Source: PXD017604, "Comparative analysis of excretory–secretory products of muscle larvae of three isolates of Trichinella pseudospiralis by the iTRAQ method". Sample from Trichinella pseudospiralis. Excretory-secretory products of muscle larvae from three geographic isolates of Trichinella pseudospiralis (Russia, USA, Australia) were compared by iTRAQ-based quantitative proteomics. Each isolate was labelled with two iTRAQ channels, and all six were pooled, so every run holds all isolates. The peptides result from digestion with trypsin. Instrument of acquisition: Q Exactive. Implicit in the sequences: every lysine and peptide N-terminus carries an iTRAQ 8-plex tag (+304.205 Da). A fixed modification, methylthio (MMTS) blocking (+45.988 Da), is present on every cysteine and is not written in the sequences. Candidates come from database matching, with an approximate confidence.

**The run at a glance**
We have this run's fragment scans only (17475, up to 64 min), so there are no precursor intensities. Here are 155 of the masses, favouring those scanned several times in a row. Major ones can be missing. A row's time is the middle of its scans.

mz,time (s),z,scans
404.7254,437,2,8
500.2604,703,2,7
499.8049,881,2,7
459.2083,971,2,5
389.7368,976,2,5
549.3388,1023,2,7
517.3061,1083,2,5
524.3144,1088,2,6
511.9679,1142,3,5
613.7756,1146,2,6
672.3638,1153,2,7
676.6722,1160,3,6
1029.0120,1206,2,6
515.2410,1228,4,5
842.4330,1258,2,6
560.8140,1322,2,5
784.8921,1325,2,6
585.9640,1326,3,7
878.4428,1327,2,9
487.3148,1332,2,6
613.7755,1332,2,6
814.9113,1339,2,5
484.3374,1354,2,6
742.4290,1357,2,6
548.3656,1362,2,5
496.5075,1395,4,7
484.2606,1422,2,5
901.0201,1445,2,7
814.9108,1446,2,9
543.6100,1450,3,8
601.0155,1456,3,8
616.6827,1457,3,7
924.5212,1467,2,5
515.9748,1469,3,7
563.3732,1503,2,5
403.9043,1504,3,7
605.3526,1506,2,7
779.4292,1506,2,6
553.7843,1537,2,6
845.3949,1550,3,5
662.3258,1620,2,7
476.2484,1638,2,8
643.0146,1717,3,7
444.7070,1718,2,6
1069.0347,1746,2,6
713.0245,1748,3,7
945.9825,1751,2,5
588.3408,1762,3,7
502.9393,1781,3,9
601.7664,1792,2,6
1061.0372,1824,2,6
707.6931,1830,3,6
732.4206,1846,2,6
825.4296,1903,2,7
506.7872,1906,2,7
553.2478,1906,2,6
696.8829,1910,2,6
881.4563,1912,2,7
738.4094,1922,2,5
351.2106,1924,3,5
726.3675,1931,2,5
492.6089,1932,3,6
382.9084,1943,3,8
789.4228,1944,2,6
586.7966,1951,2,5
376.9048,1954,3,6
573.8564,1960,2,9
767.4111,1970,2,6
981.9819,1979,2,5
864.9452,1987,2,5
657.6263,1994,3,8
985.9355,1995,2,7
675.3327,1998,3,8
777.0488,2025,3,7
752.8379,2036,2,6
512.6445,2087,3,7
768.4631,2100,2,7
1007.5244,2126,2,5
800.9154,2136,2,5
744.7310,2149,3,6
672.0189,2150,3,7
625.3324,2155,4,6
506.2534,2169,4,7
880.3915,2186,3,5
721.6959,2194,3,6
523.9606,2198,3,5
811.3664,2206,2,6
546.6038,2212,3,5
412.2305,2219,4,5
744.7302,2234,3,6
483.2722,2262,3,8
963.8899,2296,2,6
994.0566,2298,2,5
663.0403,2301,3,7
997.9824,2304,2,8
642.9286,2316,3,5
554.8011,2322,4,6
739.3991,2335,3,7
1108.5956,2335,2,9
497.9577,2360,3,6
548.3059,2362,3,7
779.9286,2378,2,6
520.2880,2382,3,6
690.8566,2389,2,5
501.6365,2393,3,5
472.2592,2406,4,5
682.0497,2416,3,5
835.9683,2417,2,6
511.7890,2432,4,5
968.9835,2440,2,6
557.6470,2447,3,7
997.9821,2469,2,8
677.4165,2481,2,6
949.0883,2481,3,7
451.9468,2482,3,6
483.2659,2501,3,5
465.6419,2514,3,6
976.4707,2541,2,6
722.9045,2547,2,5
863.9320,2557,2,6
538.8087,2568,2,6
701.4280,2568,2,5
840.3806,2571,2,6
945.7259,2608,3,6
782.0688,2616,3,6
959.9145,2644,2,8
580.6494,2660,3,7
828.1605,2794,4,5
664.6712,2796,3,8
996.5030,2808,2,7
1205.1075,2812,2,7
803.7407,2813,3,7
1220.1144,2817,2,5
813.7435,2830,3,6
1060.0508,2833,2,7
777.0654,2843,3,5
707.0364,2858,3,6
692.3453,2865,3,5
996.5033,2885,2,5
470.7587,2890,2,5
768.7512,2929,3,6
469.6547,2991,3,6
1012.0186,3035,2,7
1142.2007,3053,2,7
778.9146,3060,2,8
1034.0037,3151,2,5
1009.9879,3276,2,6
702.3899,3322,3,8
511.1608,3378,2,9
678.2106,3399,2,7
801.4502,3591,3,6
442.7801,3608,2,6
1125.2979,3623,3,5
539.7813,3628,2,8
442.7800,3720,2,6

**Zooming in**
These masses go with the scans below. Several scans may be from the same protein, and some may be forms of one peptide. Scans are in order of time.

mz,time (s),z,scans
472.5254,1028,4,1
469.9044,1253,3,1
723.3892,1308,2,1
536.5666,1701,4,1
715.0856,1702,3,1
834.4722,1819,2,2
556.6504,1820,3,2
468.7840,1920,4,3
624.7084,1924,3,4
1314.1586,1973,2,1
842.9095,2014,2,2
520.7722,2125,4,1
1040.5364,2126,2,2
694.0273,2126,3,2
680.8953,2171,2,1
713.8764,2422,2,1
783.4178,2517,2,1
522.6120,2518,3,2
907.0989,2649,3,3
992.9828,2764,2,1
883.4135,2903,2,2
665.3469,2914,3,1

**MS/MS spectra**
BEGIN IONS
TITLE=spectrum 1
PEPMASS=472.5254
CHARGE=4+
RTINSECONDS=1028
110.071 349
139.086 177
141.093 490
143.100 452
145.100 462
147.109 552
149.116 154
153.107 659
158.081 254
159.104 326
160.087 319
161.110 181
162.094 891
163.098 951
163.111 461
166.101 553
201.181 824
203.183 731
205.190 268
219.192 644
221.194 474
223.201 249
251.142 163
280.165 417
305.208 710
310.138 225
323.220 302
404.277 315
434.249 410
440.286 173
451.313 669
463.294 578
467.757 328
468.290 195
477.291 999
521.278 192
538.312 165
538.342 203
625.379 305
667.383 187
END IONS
Putative IDs:
  ESKPPDSSK, confident, 99%
Marked peaks: 477.291 is b3^2, 305.208 is cleaved tag, 451.313 is y1, 434.249 is b1, 467.757 is y6^2, 625.379 is y3, 538.342 is y2, 468.290 is b3-H2O^2, 521.278 is b2

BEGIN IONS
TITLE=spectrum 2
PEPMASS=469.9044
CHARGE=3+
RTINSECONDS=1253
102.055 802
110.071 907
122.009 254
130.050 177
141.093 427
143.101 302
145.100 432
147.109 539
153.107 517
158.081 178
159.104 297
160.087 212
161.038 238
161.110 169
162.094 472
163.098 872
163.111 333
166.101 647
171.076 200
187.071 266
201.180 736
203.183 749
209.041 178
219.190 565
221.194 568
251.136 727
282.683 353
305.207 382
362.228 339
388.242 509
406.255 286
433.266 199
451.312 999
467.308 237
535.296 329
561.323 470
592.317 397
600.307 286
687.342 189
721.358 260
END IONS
Putative IDs:
  TEGESCK, confident, 99%
Marked peaks: 451.312 is y1, 102.055 is imm(E), 592.317 is b3, 305.207 is cleaved tag, 535.296 is b2, 406.255 is b1, 600.307 is y2, 721.358 is b4, 687.342 is y3

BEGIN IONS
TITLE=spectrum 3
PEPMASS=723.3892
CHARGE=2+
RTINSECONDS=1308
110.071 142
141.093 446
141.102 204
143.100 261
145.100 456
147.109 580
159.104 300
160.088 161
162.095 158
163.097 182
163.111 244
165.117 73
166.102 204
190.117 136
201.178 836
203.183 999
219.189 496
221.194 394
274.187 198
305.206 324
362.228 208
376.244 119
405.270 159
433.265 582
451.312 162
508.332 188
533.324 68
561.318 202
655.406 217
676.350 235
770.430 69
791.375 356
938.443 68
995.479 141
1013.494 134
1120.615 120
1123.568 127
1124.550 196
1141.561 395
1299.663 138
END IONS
Putative IDs:
  QQDDFGK, probable, 90%
Marked peaks: 433.265 is b1, 791.375 is b4, 676.350 is b3, 655.406 is y3, 561.318 is b2, 508.332 is y2, 451.312 is y1, 405.270 is a1, 995.479 is b6, 1013.494 is y6, 770.430 is y4, 533.324 is a2, 938.443 is b5

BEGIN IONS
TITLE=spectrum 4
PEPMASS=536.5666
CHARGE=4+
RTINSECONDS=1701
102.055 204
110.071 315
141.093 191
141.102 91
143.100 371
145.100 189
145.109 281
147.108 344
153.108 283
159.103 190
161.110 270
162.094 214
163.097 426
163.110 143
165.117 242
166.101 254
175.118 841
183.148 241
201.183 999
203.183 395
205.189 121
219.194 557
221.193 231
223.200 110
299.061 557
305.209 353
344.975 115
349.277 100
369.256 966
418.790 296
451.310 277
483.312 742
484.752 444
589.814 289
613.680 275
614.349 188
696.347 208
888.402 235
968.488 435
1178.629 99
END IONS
Putative IDs:
  KVEPLPCKDR, confident, 98%
Marked peaks: 369.256 is b1^2, 175.118 is y1, 483.312 is b3^2, 484.752 is y5^2, 968.488 is y5, 305.209 is cleaved tag, 418.790 is b2^2, 589.814 is y7^2, 102.055 is imm(E), 1178.629 is y7

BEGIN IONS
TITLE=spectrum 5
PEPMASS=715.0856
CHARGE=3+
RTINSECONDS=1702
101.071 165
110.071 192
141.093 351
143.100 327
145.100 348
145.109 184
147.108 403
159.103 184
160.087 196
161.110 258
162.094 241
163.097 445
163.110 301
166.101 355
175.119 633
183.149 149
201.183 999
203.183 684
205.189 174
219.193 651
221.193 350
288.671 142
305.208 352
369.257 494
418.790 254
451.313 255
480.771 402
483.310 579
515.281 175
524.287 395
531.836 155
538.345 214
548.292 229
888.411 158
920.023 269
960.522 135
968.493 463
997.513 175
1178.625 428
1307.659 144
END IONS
The same neutral mass as scan 4, in a different charge state and at about the same time. Recurring here: that scan's b1^2, b2^2, b3^2, y1, y5 and y7.
Putative IDs:
  KVEPLPCKDR, confident, 99%
Marked peaks: 175.119 is y1, 483.310 is b3^2, 369.257 is b1^2, 968.493 is y5, 1178.625 is y7, 305.208 is cleaved tag, 418.790 is b2^2, 531.836 is b4^2, 1307.659 is y8

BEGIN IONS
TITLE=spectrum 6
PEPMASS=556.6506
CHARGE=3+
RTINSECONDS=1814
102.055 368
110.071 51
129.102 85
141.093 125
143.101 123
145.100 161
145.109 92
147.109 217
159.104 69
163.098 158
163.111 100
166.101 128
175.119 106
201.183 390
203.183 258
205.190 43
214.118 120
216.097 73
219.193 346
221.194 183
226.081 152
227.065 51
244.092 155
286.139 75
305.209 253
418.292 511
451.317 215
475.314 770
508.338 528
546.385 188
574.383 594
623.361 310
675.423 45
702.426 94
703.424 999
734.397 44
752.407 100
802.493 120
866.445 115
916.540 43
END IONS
Putative IDs:
  LGVEVNEDGK, confident, 99%
Marked peaks: 703.424 is b4, 475.314 is b2, 574.383 is b3, 508.338 is y2, 418.292 is b1, 102.055 is imm(E), 623.361 is y3, 305.209 is cleaved tag, 451.317 is y1, 546.385 is a3, 244.092 is NE internal, 226.081 is NE-H2O internal, 802.493 is b5, 214.118 is VN internal, 866.445 is y5, 752.407 is y4, 286.139 is GVE internal, 216.097 is NE-CO internal, 734.397 is y4-H2O, 916.540 is b6

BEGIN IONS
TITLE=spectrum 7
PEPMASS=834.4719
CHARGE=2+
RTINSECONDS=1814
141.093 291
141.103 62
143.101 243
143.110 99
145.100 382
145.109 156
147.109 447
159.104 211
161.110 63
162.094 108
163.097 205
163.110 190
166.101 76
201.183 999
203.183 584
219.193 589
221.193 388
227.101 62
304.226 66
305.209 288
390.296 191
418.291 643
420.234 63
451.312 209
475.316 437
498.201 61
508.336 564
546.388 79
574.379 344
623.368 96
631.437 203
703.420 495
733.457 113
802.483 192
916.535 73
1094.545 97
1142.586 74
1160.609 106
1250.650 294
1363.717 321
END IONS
Same neutral mass as scan 6, at another charge and at about the same time. The peaks in common include scan 6's b2, b3, b4, b5, b6, y1, y2 and y3.
Putative IDs:
  LGVEVNEDGK, confident, 99%
Marked peaks: 418.291 is b1, 508.336 is y2, 703.420 is b4, 475.316 is b2, 574.379 is b3, 1250.650 is y9, 305.209 is cleaved tag, 451.312 is y1, 802.483 is b5, 390.296 is a1, 1160.609 is b8, 1094.545 is y7, 623.368 is y3, 546.388 is a3, 1142.586 is b8-H2O, 916.535 is b6

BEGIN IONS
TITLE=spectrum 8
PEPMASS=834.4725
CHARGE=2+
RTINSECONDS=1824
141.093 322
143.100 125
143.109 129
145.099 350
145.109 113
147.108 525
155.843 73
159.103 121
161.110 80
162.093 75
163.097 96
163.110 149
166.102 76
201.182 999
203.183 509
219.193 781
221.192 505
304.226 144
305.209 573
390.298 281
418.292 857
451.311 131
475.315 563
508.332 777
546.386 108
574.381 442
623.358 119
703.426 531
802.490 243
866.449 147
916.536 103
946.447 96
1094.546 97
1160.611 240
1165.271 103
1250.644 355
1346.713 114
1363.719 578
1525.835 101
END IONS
Same neutral mass as scan 6, in a different charge state and at about the same time. Shared peaks include scan 6's b3, b4, b5, b6, y1, y2, y3 and y5.
Putative IDs:
  LGVEVNEDGK, confident, 99%
Marked peaks: 418.292 is b1, 508.332 is y2, 305.209 is cleaved tag, 475.315 is b2, 703.426 is b4, 574.381 is b3, 1250.644 is y9, 390.298 is a1, 802.490 is b5, 1160.611 is b8, 866.449 is y5, 451.311 is y1, 623.358 is y3, 546.386 is a3, 916.536 is b6, 1094.546 is y7

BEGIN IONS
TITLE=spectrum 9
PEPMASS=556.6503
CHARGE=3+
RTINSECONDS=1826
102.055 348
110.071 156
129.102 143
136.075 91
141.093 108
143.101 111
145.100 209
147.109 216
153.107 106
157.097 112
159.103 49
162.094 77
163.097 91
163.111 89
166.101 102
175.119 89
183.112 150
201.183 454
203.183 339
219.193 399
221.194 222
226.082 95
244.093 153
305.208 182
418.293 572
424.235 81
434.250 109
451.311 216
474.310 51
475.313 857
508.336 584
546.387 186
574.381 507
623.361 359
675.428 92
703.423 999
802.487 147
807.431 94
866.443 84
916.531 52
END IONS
The same neutral mass as scan 7, in a different charge state and at about the same time. Recurring here: scan 7's b2, b3, b4, b5, b6, y1, y2 and y3.
Putative IDs:
  LGVEVNEDGK, confident, 99%
Marked peaks: 703.423 is b4, 475.313 is b2, 508.336 is y2, 418.293 is b1, 574.381 is b3, 623.361 is y3, 102.055 is imm(E), 451.311 is y1, 546.387 is a3, 305.208 is cleaved tag, 244.093 is NE internal, 802.487 is b5, 129.102 is GV-CO internal, 157.097 is GV internal, 226.082 is NE-H2O internal, 675.428 is a4, 866.443 is y5, 916.531 is b6

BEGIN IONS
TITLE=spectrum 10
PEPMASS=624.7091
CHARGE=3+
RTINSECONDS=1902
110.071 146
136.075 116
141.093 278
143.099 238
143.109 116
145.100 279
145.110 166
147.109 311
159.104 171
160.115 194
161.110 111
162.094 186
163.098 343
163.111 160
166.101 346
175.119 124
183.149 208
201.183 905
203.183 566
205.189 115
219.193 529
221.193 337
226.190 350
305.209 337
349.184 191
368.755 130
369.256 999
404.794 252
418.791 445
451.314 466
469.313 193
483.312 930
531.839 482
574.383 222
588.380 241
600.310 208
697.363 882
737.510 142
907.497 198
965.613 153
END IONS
Against scan 5, this peptide measures about 271.13 Da lighter. Shared peaks include scan 5's b1^2, b2^2, b3^2 and b4^2. Shifted by that mass: that scan's y5 to 697.363 (y3 here), y7 to 907.497 (y5 here).
Putative IDs:
  KVEPLPCK, confident, 99%
Marked peaks: 369.256 is b1^2, 483.312 is b3^2, 697.363 is y3, 531.839 is b4^2, 451.314 is y1, 418.791 is b2^2, 305.209 is cleaved tag, 588.380 is b5^2, 600.310 is y2, 907.497 is y5, 349.184 is y3^2, 965.613 is b3, 737.510 is b1

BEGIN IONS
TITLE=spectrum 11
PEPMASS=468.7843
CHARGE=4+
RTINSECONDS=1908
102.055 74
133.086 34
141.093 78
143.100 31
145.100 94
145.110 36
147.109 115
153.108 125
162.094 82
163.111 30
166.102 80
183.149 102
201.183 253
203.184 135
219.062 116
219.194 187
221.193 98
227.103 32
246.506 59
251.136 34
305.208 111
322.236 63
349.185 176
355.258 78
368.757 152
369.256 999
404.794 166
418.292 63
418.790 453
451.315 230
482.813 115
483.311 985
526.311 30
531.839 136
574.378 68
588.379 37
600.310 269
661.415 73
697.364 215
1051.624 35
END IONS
Same neutral mass as scan 10, in a different charge state and at about the same time. Shared peaks include that scan's b2^2, b3^2, b4^2, b5^2, y1, y2, y3 and y3^2.
Putative IDs:
  KVEPLPCK, confident, 99%
Marked peaks: 369.256 is b1^2, 483.311 is b3^2, 418.790 is b2^2, 600.310 is y2, 451.315 is y1, 697.364 is y3, 349.185 is y3^2, 531.839 is b4^2, 305.208 is cleaved tag, 102.055 is imm(E), 588.379 is b5^2, 227.103 is EP internal

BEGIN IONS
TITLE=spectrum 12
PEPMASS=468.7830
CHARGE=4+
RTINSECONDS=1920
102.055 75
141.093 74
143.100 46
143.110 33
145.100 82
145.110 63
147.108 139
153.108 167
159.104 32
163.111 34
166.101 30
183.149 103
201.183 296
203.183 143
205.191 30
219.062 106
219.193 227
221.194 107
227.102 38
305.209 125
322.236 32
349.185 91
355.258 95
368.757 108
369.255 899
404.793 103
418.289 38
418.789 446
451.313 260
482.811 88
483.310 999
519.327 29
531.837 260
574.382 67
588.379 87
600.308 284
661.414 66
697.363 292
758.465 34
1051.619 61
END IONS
The same neutral mass as scan 10, at another charge and at about the same time. The peaks in common include that scan's b2^2, b3^2, b4^2, b5^2, y1, y2, y3 and y3^2.
Putative IDs:
  KVEPLPCK, confident, 99%
Marked peaks: 483.310 is b3^2, 369.255 is b1^2, 418.789 is b2^2, 697.363 is y3, 600.308 is y2, 451.313 is y1, 531.837 is b4^2, 305.209 is cleaved tag, 349.185 is y3^2, 588.379 is b5^2, 102.055 is imm(E), 227.102 is EP internal

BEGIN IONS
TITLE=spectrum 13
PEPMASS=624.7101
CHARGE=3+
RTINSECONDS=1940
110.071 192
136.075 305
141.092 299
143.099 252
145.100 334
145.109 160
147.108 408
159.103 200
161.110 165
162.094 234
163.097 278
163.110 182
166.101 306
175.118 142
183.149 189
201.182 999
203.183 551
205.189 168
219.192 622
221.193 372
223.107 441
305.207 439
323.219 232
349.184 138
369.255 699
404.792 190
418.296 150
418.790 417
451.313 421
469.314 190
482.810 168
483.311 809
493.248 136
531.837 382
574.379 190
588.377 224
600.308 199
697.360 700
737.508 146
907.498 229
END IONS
The same neutral mass as scan 11, at another charge. The peaks in common include that scan's b2^2, b3^2, b4^2, b5^2, y1, y2, y3 and y3^2.
Putative IDs:
  KVEPLPCK, confident, 99%
Marked peaks: 483.311 is b3^2, 697.360 is y3, 369.255 is b1^2, 305.207 is cleaved tag, 451.313 is y1, 418.790 is b2^2, 531.837 is b4^2, 907.498 is y5, 588.377 is b5^2, 600.308 is y2, 737.508 is b1, 349.184 is y3^2

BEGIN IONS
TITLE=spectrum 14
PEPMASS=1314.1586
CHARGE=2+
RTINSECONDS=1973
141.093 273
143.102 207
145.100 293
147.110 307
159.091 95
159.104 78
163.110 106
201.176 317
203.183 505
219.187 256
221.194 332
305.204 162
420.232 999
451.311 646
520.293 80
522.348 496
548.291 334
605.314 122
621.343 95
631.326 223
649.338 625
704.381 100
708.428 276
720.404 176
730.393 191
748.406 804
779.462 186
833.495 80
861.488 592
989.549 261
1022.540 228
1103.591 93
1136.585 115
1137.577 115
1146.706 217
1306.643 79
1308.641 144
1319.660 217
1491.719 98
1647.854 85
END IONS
Putative IDs:
  DQTVIQNTDGN[Deamidated]NNEAWAK, probable, 85%
  DQTVIQNTDGNN[Deamidated]NEAWAK, unlikely, 15%
Localization is not certain.
Marked peaks (top candidate): 420.232 is b1, 748.406 is b4, 451.311 is y1, 649.338 is b3, 861.488 is b5, 522.348 is y2, 548.291 is b2, 708.428 is y3, 989.549 is b6, 1022.540 is y6, 631.326 is b3-H2O, 1319.660 is b9, 730.393 is b4-H2O, 779.462 is y4, 1308.641 is y9, 1136.585 is y7, 1491.719 is b11, 621.343 is a3, 159.091 is imm(W), 1103.591 is b7, 520.293 is a2, 833.495 is a5

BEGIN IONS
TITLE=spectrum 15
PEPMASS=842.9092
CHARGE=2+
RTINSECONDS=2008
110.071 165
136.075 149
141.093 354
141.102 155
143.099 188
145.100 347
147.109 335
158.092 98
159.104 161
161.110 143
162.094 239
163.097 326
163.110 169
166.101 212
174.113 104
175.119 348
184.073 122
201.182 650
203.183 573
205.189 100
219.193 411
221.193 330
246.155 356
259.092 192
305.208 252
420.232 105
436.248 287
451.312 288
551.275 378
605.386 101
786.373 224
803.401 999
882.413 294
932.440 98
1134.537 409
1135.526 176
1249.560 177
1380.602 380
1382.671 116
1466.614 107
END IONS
Putative IDs:
  MDTTEPPFSEAR, confident, 99%
Marked peaks: 803.401 is y7, 1134.537 is y10, 551.275 is b2, 246.155 is y2, 175.119 is y1, 882.413 is b5, 436.248 is b1, 786.373 is y7-NH3, 1249.560 is y11, 158.092 is y1-NH3, 932.440 is y8

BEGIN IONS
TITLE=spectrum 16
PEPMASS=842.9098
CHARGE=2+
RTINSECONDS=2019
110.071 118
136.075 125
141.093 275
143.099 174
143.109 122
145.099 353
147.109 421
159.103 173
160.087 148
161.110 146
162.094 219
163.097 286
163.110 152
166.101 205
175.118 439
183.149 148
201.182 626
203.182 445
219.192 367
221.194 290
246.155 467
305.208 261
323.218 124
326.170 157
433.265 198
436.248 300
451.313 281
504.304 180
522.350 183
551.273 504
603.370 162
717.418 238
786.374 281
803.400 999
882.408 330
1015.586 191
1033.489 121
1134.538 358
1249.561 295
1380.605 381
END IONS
The same precursor as scan 15 and at about the same time. Shared peaks include scan 15's b1, b2, b5, y1, y2, y7, y10 and y11.
Putative IDs:
  MDTTEPPFSEAR, confident, 99%
Marked peaks: 803.400 is y7, 551.273 is b2, 246.155 is y2, 175.118 is y1, 1134.538 is y10, 882.408 is b5, 436.248 is b1, 1249.561 is y11, 786.374 is y7-NH3, 305.208 is cleaved tag, 1033.489 is y9

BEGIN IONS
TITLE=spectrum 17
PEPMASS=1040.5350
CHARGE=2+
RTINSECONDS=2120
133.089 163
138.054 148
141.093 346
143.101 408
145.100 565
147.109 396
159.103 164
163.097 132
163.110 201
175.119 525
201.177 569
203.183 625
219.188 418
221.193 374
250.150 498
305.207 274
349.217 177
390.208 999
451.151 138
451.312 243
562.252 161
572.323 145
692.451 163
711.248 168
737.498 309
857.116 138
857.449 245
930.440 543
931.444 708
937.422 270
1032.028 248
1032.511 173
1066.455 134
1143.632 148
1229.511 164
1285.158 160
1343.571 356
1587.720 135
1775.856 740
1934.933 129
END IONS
Putative IDs:
  KNYELLCGDNTR, confident, 99%
Marked peaks: 390.208 is y3, 175.119 is y1, 1343.571 is y11, 737.498 is b1, 937.422 is y8, 1032.028 is precursor-NH3^2, 711.248 is y6, 1229.511 is y10, 562.252 is y5, 1143.632 is b4, 1066.455 is y9

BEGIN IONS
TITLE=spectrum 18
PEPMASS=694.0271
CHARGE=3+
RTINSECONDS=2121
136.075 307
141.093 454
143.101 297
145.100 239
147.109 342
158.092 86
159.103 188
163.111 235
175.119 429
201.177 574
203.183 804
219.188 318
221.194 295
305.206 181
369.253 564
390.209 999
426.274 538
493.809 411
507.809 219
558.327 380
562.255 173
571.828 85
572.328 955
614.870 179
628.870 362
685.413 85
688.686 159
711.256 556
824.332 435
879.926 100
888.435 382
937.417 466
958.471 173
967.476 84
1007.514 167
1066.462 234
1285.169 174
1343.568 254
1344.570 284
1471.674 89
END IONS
The same neutral mass as scan 17, in a different charge state and at about the same time. Shared peaks include scan 17's y1, y3, y5, y6, y8, y9 and y11.
Putative IDs:
  KNYELLCGDNTR, confident, 99%
Marked peaks: 390.209 is y3, 572.328 is b4^2, 369.253 is b1^2, 711.256 is y6, 426.274 is b2^2, 937.417 is y8, 824.332 is y7, 175.119 is y1, 628.870 is b5^2, 136.075 is imm(Y), 1344.570 is y11 isotope, 1343.568 is y11, 1066.462 is y9, 507.809 is b3^2, 562.255 is y5, 158.092 is y1-NH3, 685.413 is b6^2

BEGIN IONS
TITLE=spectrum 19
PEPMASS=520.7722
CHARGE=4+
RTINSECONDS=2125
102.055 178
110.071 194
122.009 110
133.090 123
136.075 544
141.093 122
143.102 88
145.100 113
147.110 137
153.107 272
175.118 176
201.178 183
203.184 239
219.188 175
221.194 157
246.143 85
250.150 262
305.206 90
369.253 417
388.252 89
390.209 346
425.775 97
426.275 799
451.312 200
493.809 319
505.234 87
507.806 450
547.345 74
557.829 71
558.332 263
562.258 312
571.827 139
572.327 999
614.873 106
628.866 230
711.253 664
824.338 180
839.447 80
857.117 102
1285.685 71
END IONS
The same neutral mass as scan 18, in a different charge state and at about the same time. The peaks in common include scan 18's b3^2, b4^2, b5^2, y1, y3, y5, y6 and y7.
Putative IDs:
  KNYELLCGDNTR, confident, 99%
Marked peaks: 572.327 is b4^2, 426.275 is b2^2, 711.253 is y6, 136.075 is imm(Y), 507.806 is b3^2, 369.253 is b1^2, 390.209 is y3, 562.258 is y5, 628.866 is b5^2, 824.338 is y7, 102.055 is imm(E), 175.118 is y1, 505.234 is y4

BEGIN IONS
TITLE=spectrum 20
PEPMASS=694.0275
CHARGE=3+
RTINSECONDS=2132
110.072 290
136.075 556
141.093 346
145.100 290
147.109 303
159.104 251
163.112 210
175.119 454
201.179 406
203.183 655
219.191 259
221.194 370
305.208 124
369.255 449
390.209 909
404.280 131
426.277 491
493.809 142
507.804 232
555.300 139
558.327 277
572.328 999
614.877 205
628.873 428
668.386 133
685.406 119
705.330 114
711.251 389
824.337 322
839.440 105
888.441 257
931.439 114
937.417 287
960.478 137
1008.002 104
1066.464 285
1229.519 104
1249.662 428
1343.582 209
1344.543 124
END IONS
Same neutral mass as scan 19, in a different charge state and at about the same time. Recurring here: that scan's b2^2, b3^2, b4^2, b5^2, y1, y3, y6 and y7.
Putative IDs:
  KNYELLCGDNTR, confident, 99%
Marked peaks: 572.328 is b4^2, 390.209 is y3, 136.075 is imm(Y), 426.277 is b2^2, 175.119 is y1, 369.255 is b1^2, 628.873 is b5^2, 711.251 is y6, 824.337 is y7, 937.417 is y8, 1066.464 is y9, 507.804 is b3^2, 1343.582 is y11, 685.406 is b6^2, 1229.519 is y10

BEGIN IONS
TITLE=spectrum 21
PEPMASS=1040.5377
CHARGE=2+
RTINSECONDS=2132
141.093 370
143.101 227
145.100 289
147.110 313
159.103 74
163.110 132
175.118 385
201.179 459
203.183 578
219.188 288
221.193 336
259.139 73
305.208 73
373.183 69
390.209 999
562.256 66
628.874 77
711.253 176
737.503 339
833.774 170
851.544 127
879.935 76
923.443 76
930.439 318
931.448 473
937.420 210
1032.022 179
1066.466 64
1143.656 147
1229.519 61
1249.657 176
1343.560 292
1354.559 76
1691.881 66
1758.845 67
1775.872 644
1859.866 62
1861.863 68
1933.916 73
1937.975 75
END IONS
Same neutral mass as scan 20, in a different charge state and at about the same time. The peaks in common include scan 20's y1, y3, y6, y8, y9, y10 and y11.
Putative IDs:
  KNYELLCGDNTR, confident, 99%
Marked peaks: 390.209 is y3, 175.118 is y1, 737.503 is b1, 1343.560 is y11, 937.420 is y8, 1032.022 is precursor-NH3^2, 711.253 is y6, 1143.656 is b4, 259.139 is y2-NH3, 373.183 is y3-NH3, 562.256 is y5, 1066.466 is y9, 1229.519 is y10

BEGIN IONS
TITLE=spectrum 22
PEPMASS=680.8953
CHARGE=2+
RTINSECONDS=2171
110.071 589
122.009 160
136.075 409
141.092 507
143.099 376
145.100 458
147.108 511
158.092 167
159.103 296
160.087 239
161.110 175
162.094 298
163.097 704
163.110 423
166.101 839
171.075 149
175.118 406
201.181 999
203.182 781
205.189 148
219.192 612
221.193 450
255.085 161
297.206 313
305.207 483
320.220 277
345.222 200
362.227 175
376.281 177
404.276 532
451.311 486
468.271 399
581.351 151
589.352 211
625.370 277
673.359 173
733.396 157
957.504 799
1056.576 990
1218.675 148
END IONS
Putative IDs:
  VGQVAQELGR, confident, 99%
Marked peaks: 957.504 is y9, 404.276 is b1, 175.118 is y1, 589.352 is b3, 345.222 is y3, 376.281 is a1, 673.359 is y6, 158.092 is y1-NH3

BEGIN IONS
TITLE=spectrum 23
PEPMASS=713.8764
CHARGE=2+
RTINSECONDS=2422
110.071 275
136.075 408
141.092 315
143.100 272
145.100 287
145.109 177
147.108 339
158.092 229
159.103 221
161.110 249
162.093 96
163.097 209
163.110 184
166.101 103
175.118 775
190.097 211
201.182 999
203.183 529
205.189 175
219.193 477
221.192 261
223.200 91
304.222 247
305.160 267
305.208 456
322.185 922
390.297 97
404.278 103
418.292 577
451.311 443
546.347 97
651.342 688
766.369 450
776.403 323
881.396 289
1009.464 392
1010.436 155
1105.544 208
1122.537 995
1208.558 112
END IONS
Putative IDs:
  LQDDISEFR, confident, 99%
Marked peaks: 322.185 is y2, 175.118 is y1, 651.342 is y5, 418.292 is b1, 305.208 is cleaved tag, 766.369 is y6, 776.403 is b4, 881.396 is y7, 305.160 is y2-NH3, 158.092 is y1-NH3, 546.347 is b2, 390.297 is a1

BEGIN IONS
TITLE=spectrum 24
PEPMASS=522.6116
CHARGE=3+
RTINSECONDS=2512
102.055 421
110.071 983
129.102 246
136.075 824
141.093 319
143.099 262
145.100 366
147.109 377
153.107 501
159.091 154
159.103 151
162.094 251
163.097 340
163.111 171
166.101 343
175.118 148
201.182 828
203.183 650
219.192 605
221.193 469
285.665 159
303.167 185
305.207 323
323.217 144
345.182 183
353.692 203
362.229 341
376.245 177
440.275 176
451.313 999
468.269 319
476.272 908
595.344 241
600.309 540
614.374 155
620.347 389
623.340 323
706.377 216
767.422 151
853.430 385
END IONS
Putative IDs:
  GNFTELCK, confident, 99%
Marked peaks: 451.313 is y1, 476.272 is b2, 600.309 is y2, 102.055 is imm(E), 853.430 is b5, 362.229 is b1, 305.207 is cleaved tag, 623.340 is b3, 595.344 is a3, 706.377 is b4-H2O

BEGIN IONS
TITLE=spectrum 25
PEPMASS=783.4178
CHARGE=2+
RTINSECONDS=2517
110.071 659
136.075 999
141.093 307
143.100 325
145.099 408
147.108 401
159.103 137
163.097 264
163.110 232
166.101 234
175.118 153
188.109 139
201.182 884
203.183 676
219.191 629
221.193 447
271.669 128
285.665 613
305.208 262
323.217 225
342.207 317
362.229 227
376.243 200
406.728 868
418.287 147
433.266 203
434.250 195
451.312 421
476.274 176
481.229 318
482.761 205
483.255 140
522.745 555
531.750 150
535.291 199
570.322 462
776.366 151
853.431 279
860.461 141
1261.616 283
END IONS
Same neutral mass as scan 24, in a different charge state and at about the same time. The peaks in common include that scan's b1, b2, b5 and y1.
Putative IDs:
  GNFTELCK, probable, 90%
Marked peaks: 451.312 is y1, 853.431 is b5, 362.229 is b1, 476.274 is b2

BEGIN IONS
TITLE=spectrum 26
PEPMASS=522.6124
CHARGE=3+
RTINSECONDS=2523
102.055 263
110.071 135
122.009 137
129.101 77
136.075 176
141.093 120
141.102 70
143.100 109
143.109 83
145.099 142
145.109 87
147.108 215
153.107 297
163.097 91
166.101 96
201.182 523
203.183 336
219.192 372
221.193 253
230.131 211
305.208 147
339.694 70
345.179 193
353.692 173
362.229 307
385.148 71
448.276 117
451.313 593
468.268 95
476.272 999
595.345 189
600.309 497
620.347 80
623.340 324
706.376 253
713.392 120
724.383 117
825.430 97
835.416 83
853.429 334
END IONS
Same precursor as scan 24 and at about the same time. Recurring here: scan 24's b1, b2, b3, b5, y1 and y2.
Putative IDs:
  GNFTELCK, confident, 99%
Marked peaks: 476.272 is b2, 451.313 is y1, 600.309 is y2, 853.429 is b5, 623.340 is b3, 362.229 is b1, 102.055 is imm(E), 706.376 is b4-H2O, 595.345 is a3, 305.208 is cleaved tag, 713.392 is y3, 448.276 is a2, 724.383 is b4, 825.430 is a5, 835.416 is b5-H2O

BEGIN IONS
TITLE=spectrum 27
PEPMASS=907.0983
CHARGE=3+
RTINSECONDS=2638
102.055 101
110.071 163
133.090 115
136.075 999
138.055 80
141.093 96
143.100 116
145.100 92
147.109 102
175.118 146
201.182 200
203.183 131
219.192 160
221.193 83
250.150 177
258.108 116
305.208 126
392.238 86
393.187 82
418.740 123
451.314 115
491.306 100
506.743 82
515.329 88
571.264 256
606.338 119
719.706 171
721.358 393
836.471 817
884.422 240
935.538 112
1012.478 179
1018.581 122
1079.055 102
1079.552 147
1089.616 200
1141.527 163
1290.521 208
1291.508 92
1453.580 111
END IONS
Putative IDs:
  SVDDYQECYLAM[Oxidation]VPSHAVVAR, confident, 99%
Marked peaks: 136.075 is imm(Y), 836.471 is y8, 721.358 is b4, 884.422 is b5, 1290.521 is b8, 1089.616 is y11-CH4SO, 1012.478 is b6, 110.071 is imm(H), 1141.527 is b7, 175.118 is y1, 418.740 is y8^2, 606.338 is b3, 258.108 is QE internal, 935.538 is y9, 1453.580 is b9, 102.055 is imm(E), 491.306 is b2, 515.329 is y5, 392.238 is b1, 393.187 is PSHA internal

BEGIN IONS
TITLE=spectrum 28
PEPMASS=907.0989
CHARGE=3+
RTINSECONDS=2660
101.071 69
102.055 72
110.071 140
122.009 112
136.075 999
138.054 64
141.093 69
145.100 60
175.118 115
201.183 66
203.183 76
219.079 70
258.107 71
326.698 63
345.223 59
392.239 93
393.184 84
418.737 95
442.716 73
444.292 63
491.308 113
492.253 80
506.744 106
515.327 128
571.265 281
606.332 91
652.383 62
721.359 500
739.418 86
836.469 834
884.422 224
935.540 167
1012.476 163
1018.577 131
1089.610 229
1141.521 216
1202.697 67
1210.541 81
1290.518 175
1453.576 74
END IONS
Same precursor as scan 27 and at about the same time. The peaks in common include scan 27's b7, b8, b9, y1, y5, y8, y8^2 and y9.
Putative IDs:
  SVDDYQECYLAM[Oxidation]VPSHAVVAR, confident, 99%
Marked peaks: 136.075 is imm(Y), 836.469 is y8, 721.359 is b4, 1089.610 is y11-CH4SO, 884.422 is b5, 1141.521 is b7, 1290.518 is b8, 935.540 is y9, 1012.476 is b6, 110.071 is imm(H), 1018.577 is y10-CH4SO, 515.327 is y5, 175.118 is y1, 491.308 is b2, 418.737 is y8^2, 392.239 is b1, 606.332 is b3, 739.418 is y7, 393.184 is PSHA internal, 492.253 is PSHAV internal, 1453.576 is b9, 102.055 is imm(E), 258.107 is QE internal, 219.079 is AM[Oxidation] internal, 101.071 is imm(Q), 1202.697 is y12-CH4SO, 444.292 is y4, 326.698 is y6^2, 652.383 is y6, 345.223 is y3

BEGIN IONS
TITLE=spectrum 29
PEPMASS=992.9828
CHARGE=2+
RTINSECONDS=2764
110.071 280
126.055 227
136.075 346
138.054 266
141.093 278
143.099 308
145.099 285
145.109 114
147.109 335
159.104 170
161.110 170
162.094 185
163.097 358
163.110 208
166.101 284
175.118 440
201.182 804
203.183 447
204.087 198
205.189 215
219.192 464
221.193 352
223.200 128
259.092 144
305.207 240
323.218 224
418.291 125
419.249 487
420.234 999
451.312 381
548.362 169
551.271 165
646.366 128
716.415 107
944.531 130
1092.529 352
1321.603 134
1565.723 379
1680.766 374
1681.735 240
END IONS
Putative IDs:
  N[Deamidated]MINDSETEINMLR, confident, 99%
Marked peaks: 420.234 is b1, 419.249 is y3, 175.118 is y1, 1565.723 is y13, 1092.529 is y9, 551.271 is b2, 1321.603 is y11, 646.366 is y5

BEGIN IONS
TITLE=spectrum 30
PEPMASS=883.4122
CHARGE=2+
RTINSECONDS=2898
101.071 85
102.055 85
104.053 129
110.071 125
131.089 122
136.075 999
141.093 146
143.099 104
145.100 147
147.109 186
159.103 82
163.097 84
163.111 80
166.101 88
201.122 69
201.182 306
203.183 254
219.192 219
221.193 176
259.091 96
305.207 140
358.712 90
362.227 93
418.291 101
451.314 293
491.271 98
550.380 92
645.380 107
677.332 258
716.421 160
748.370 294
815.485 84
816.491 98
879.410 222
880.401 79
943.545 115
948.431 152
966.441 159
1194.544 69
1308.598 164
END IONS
Putative IDs:
  GEADAMSLDGGYLY, confident, 99%
Marked peaks: 136.075 is imm(Y), 748.370 is b5, 677.332 is b4, 879.410 is b6, 1308.598 is b11, 966.441 is b7, 948.431 is b7-H2O, 305.207 is cleaved tag, 104.053 is imm(M), 491.271 is b2, 362.227 is b1, 102.055 is imm(E), 201.122 is SL internal, 1194.544 is b9

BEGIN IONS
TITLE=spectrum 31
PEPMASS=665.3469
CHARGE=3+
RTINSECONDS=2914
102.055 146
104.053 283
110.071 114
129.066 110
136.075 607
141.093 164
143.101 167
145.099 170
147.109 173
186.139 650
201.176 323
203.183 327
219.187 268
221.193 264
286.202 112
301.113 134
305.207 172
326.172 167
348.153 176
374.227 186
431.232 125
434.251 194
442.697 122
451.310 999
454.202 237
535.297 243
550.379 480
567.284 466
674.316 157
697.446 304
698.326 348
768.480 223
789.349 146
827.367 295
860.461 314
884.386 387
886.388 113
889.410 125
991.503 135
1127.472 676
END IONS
Putative IDs:
  CLMEGAGDVAFVK, confident, 99%
Marked peaks: 451.310 is y1, 1127.472 is b8, 550.379 is y2, 567.284 is b2, 884.386 is b5, 698.326 is b3, 697.446 is y3, 827.367 is b4, 104.053 is imm(M), 454.202 is b1, 768.480 is y4, 305.207 is cleaved tag, 102.055 is imm(E), 301.113 is GAGD internal, 129.066 is GA internal

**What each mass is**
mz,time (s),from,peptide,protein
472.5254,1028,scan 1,ESKPPDSSK,"TF of Bos taurus, a contaminant"
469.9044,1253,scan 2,TEGESCK,"TF of Bos taurus, a contaminant"
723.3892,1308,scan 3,QQDDFGK,"TF of Bos taurus, a contaminant"
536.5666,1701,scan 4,KVEPLPCKDR,Uncharacterized protein (A0A0V1GQ44)
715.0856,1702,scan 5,KVEPLPCKDR,Uncharacterized protein (A0A0V1GQ44)
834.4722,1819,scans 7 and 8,LGVEVNEDGK,Uncharacterized protein (A0A0V1GQ44)
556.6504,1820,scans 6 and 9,LGVEVNEDGK,Uncharacterized protein (A0A0V1GQ44)
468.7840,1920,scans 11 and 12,KVEPLPCK,Uncharacterized protein (A0A0V1GQ44)
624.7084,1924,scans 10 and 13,KVEPLPCK,Uncharacterized protein (A0A0V1GQ44)
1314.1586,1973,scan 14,DQTVIQNTDGN[Deamidated]NNEAWAK (site uncertain),"TF of Bos taurus, a contaminant"
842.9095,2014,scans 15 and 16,MDTTEPPFSEAR,Elongation factor 1-alpha (A0A0V0Y0V9)
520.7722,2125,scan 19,KNYELLCGDNTR,"TF of Bos taurus, a contaminant"
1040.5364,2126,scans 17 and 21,KNYELLCGDNTR,"TF of Bos taurus, a contaminant"
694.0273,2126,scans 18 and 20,KNYELLCGDNTR,"TF of Bos taurus, a contaminant"
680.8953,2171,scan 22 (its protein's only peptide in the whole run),VGQVAQELGR,hmg-1.2 (rests on one peptide)
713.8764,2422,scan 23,LQDDISEFR,Intermediate filament protein B (A0A0V1E950)
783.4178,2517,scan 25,GNFTELCK,Uncharacterized protein (A0A0V1GQ44)
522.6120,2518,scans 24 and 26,GNFTELCK,Uncharacterized protein (A0A0V1GQ44)
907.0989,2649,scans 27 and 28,SVDDYQECYLAM[Oxidation]VPSHAVVAR,"TF of Bos taurus, a contaminant"
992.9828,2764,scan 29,N[Deamidated]MINDSETEINMLR,Intermediate filament protein B (A0A0V1E950)
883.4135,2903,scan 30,GEADAMSLDGGYLY,"TF of Bos taurus, a contaminant"
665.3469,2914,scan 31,CLMEGAGDVAFVK,"TF of Bos taurus, a contaminant"

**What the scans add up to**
- Scans 1, 2, 3, 14, 17, 18, 19, 20, 21, 27, 28, 30 and 31: 8 peptides of Serotransferrin (TF, Q29443, Bos taurus), a common contaminant. These scans cover residues 217-229, 244-255, 257-277, 351-359, 406-419, 436-442, 561-578 and 630-636 of its 704 residues.
- Scans 4, 5, 6, 7, 8, 9, 10, 11, 12, 13, 24, 25 and 26: 4 peptides of Uncharacterized protein (T4B_2059, A0A0V1GQ44). These scans cover residues 25-34, 47-54 and 72-81 of its 138 residues.
- Scans 23 and 29: 2 peptides of Intermediate filament protein B (T4A_2452, A0A0V1E950). These scans cover residues 158-166 and 188-201 of its 587 residues.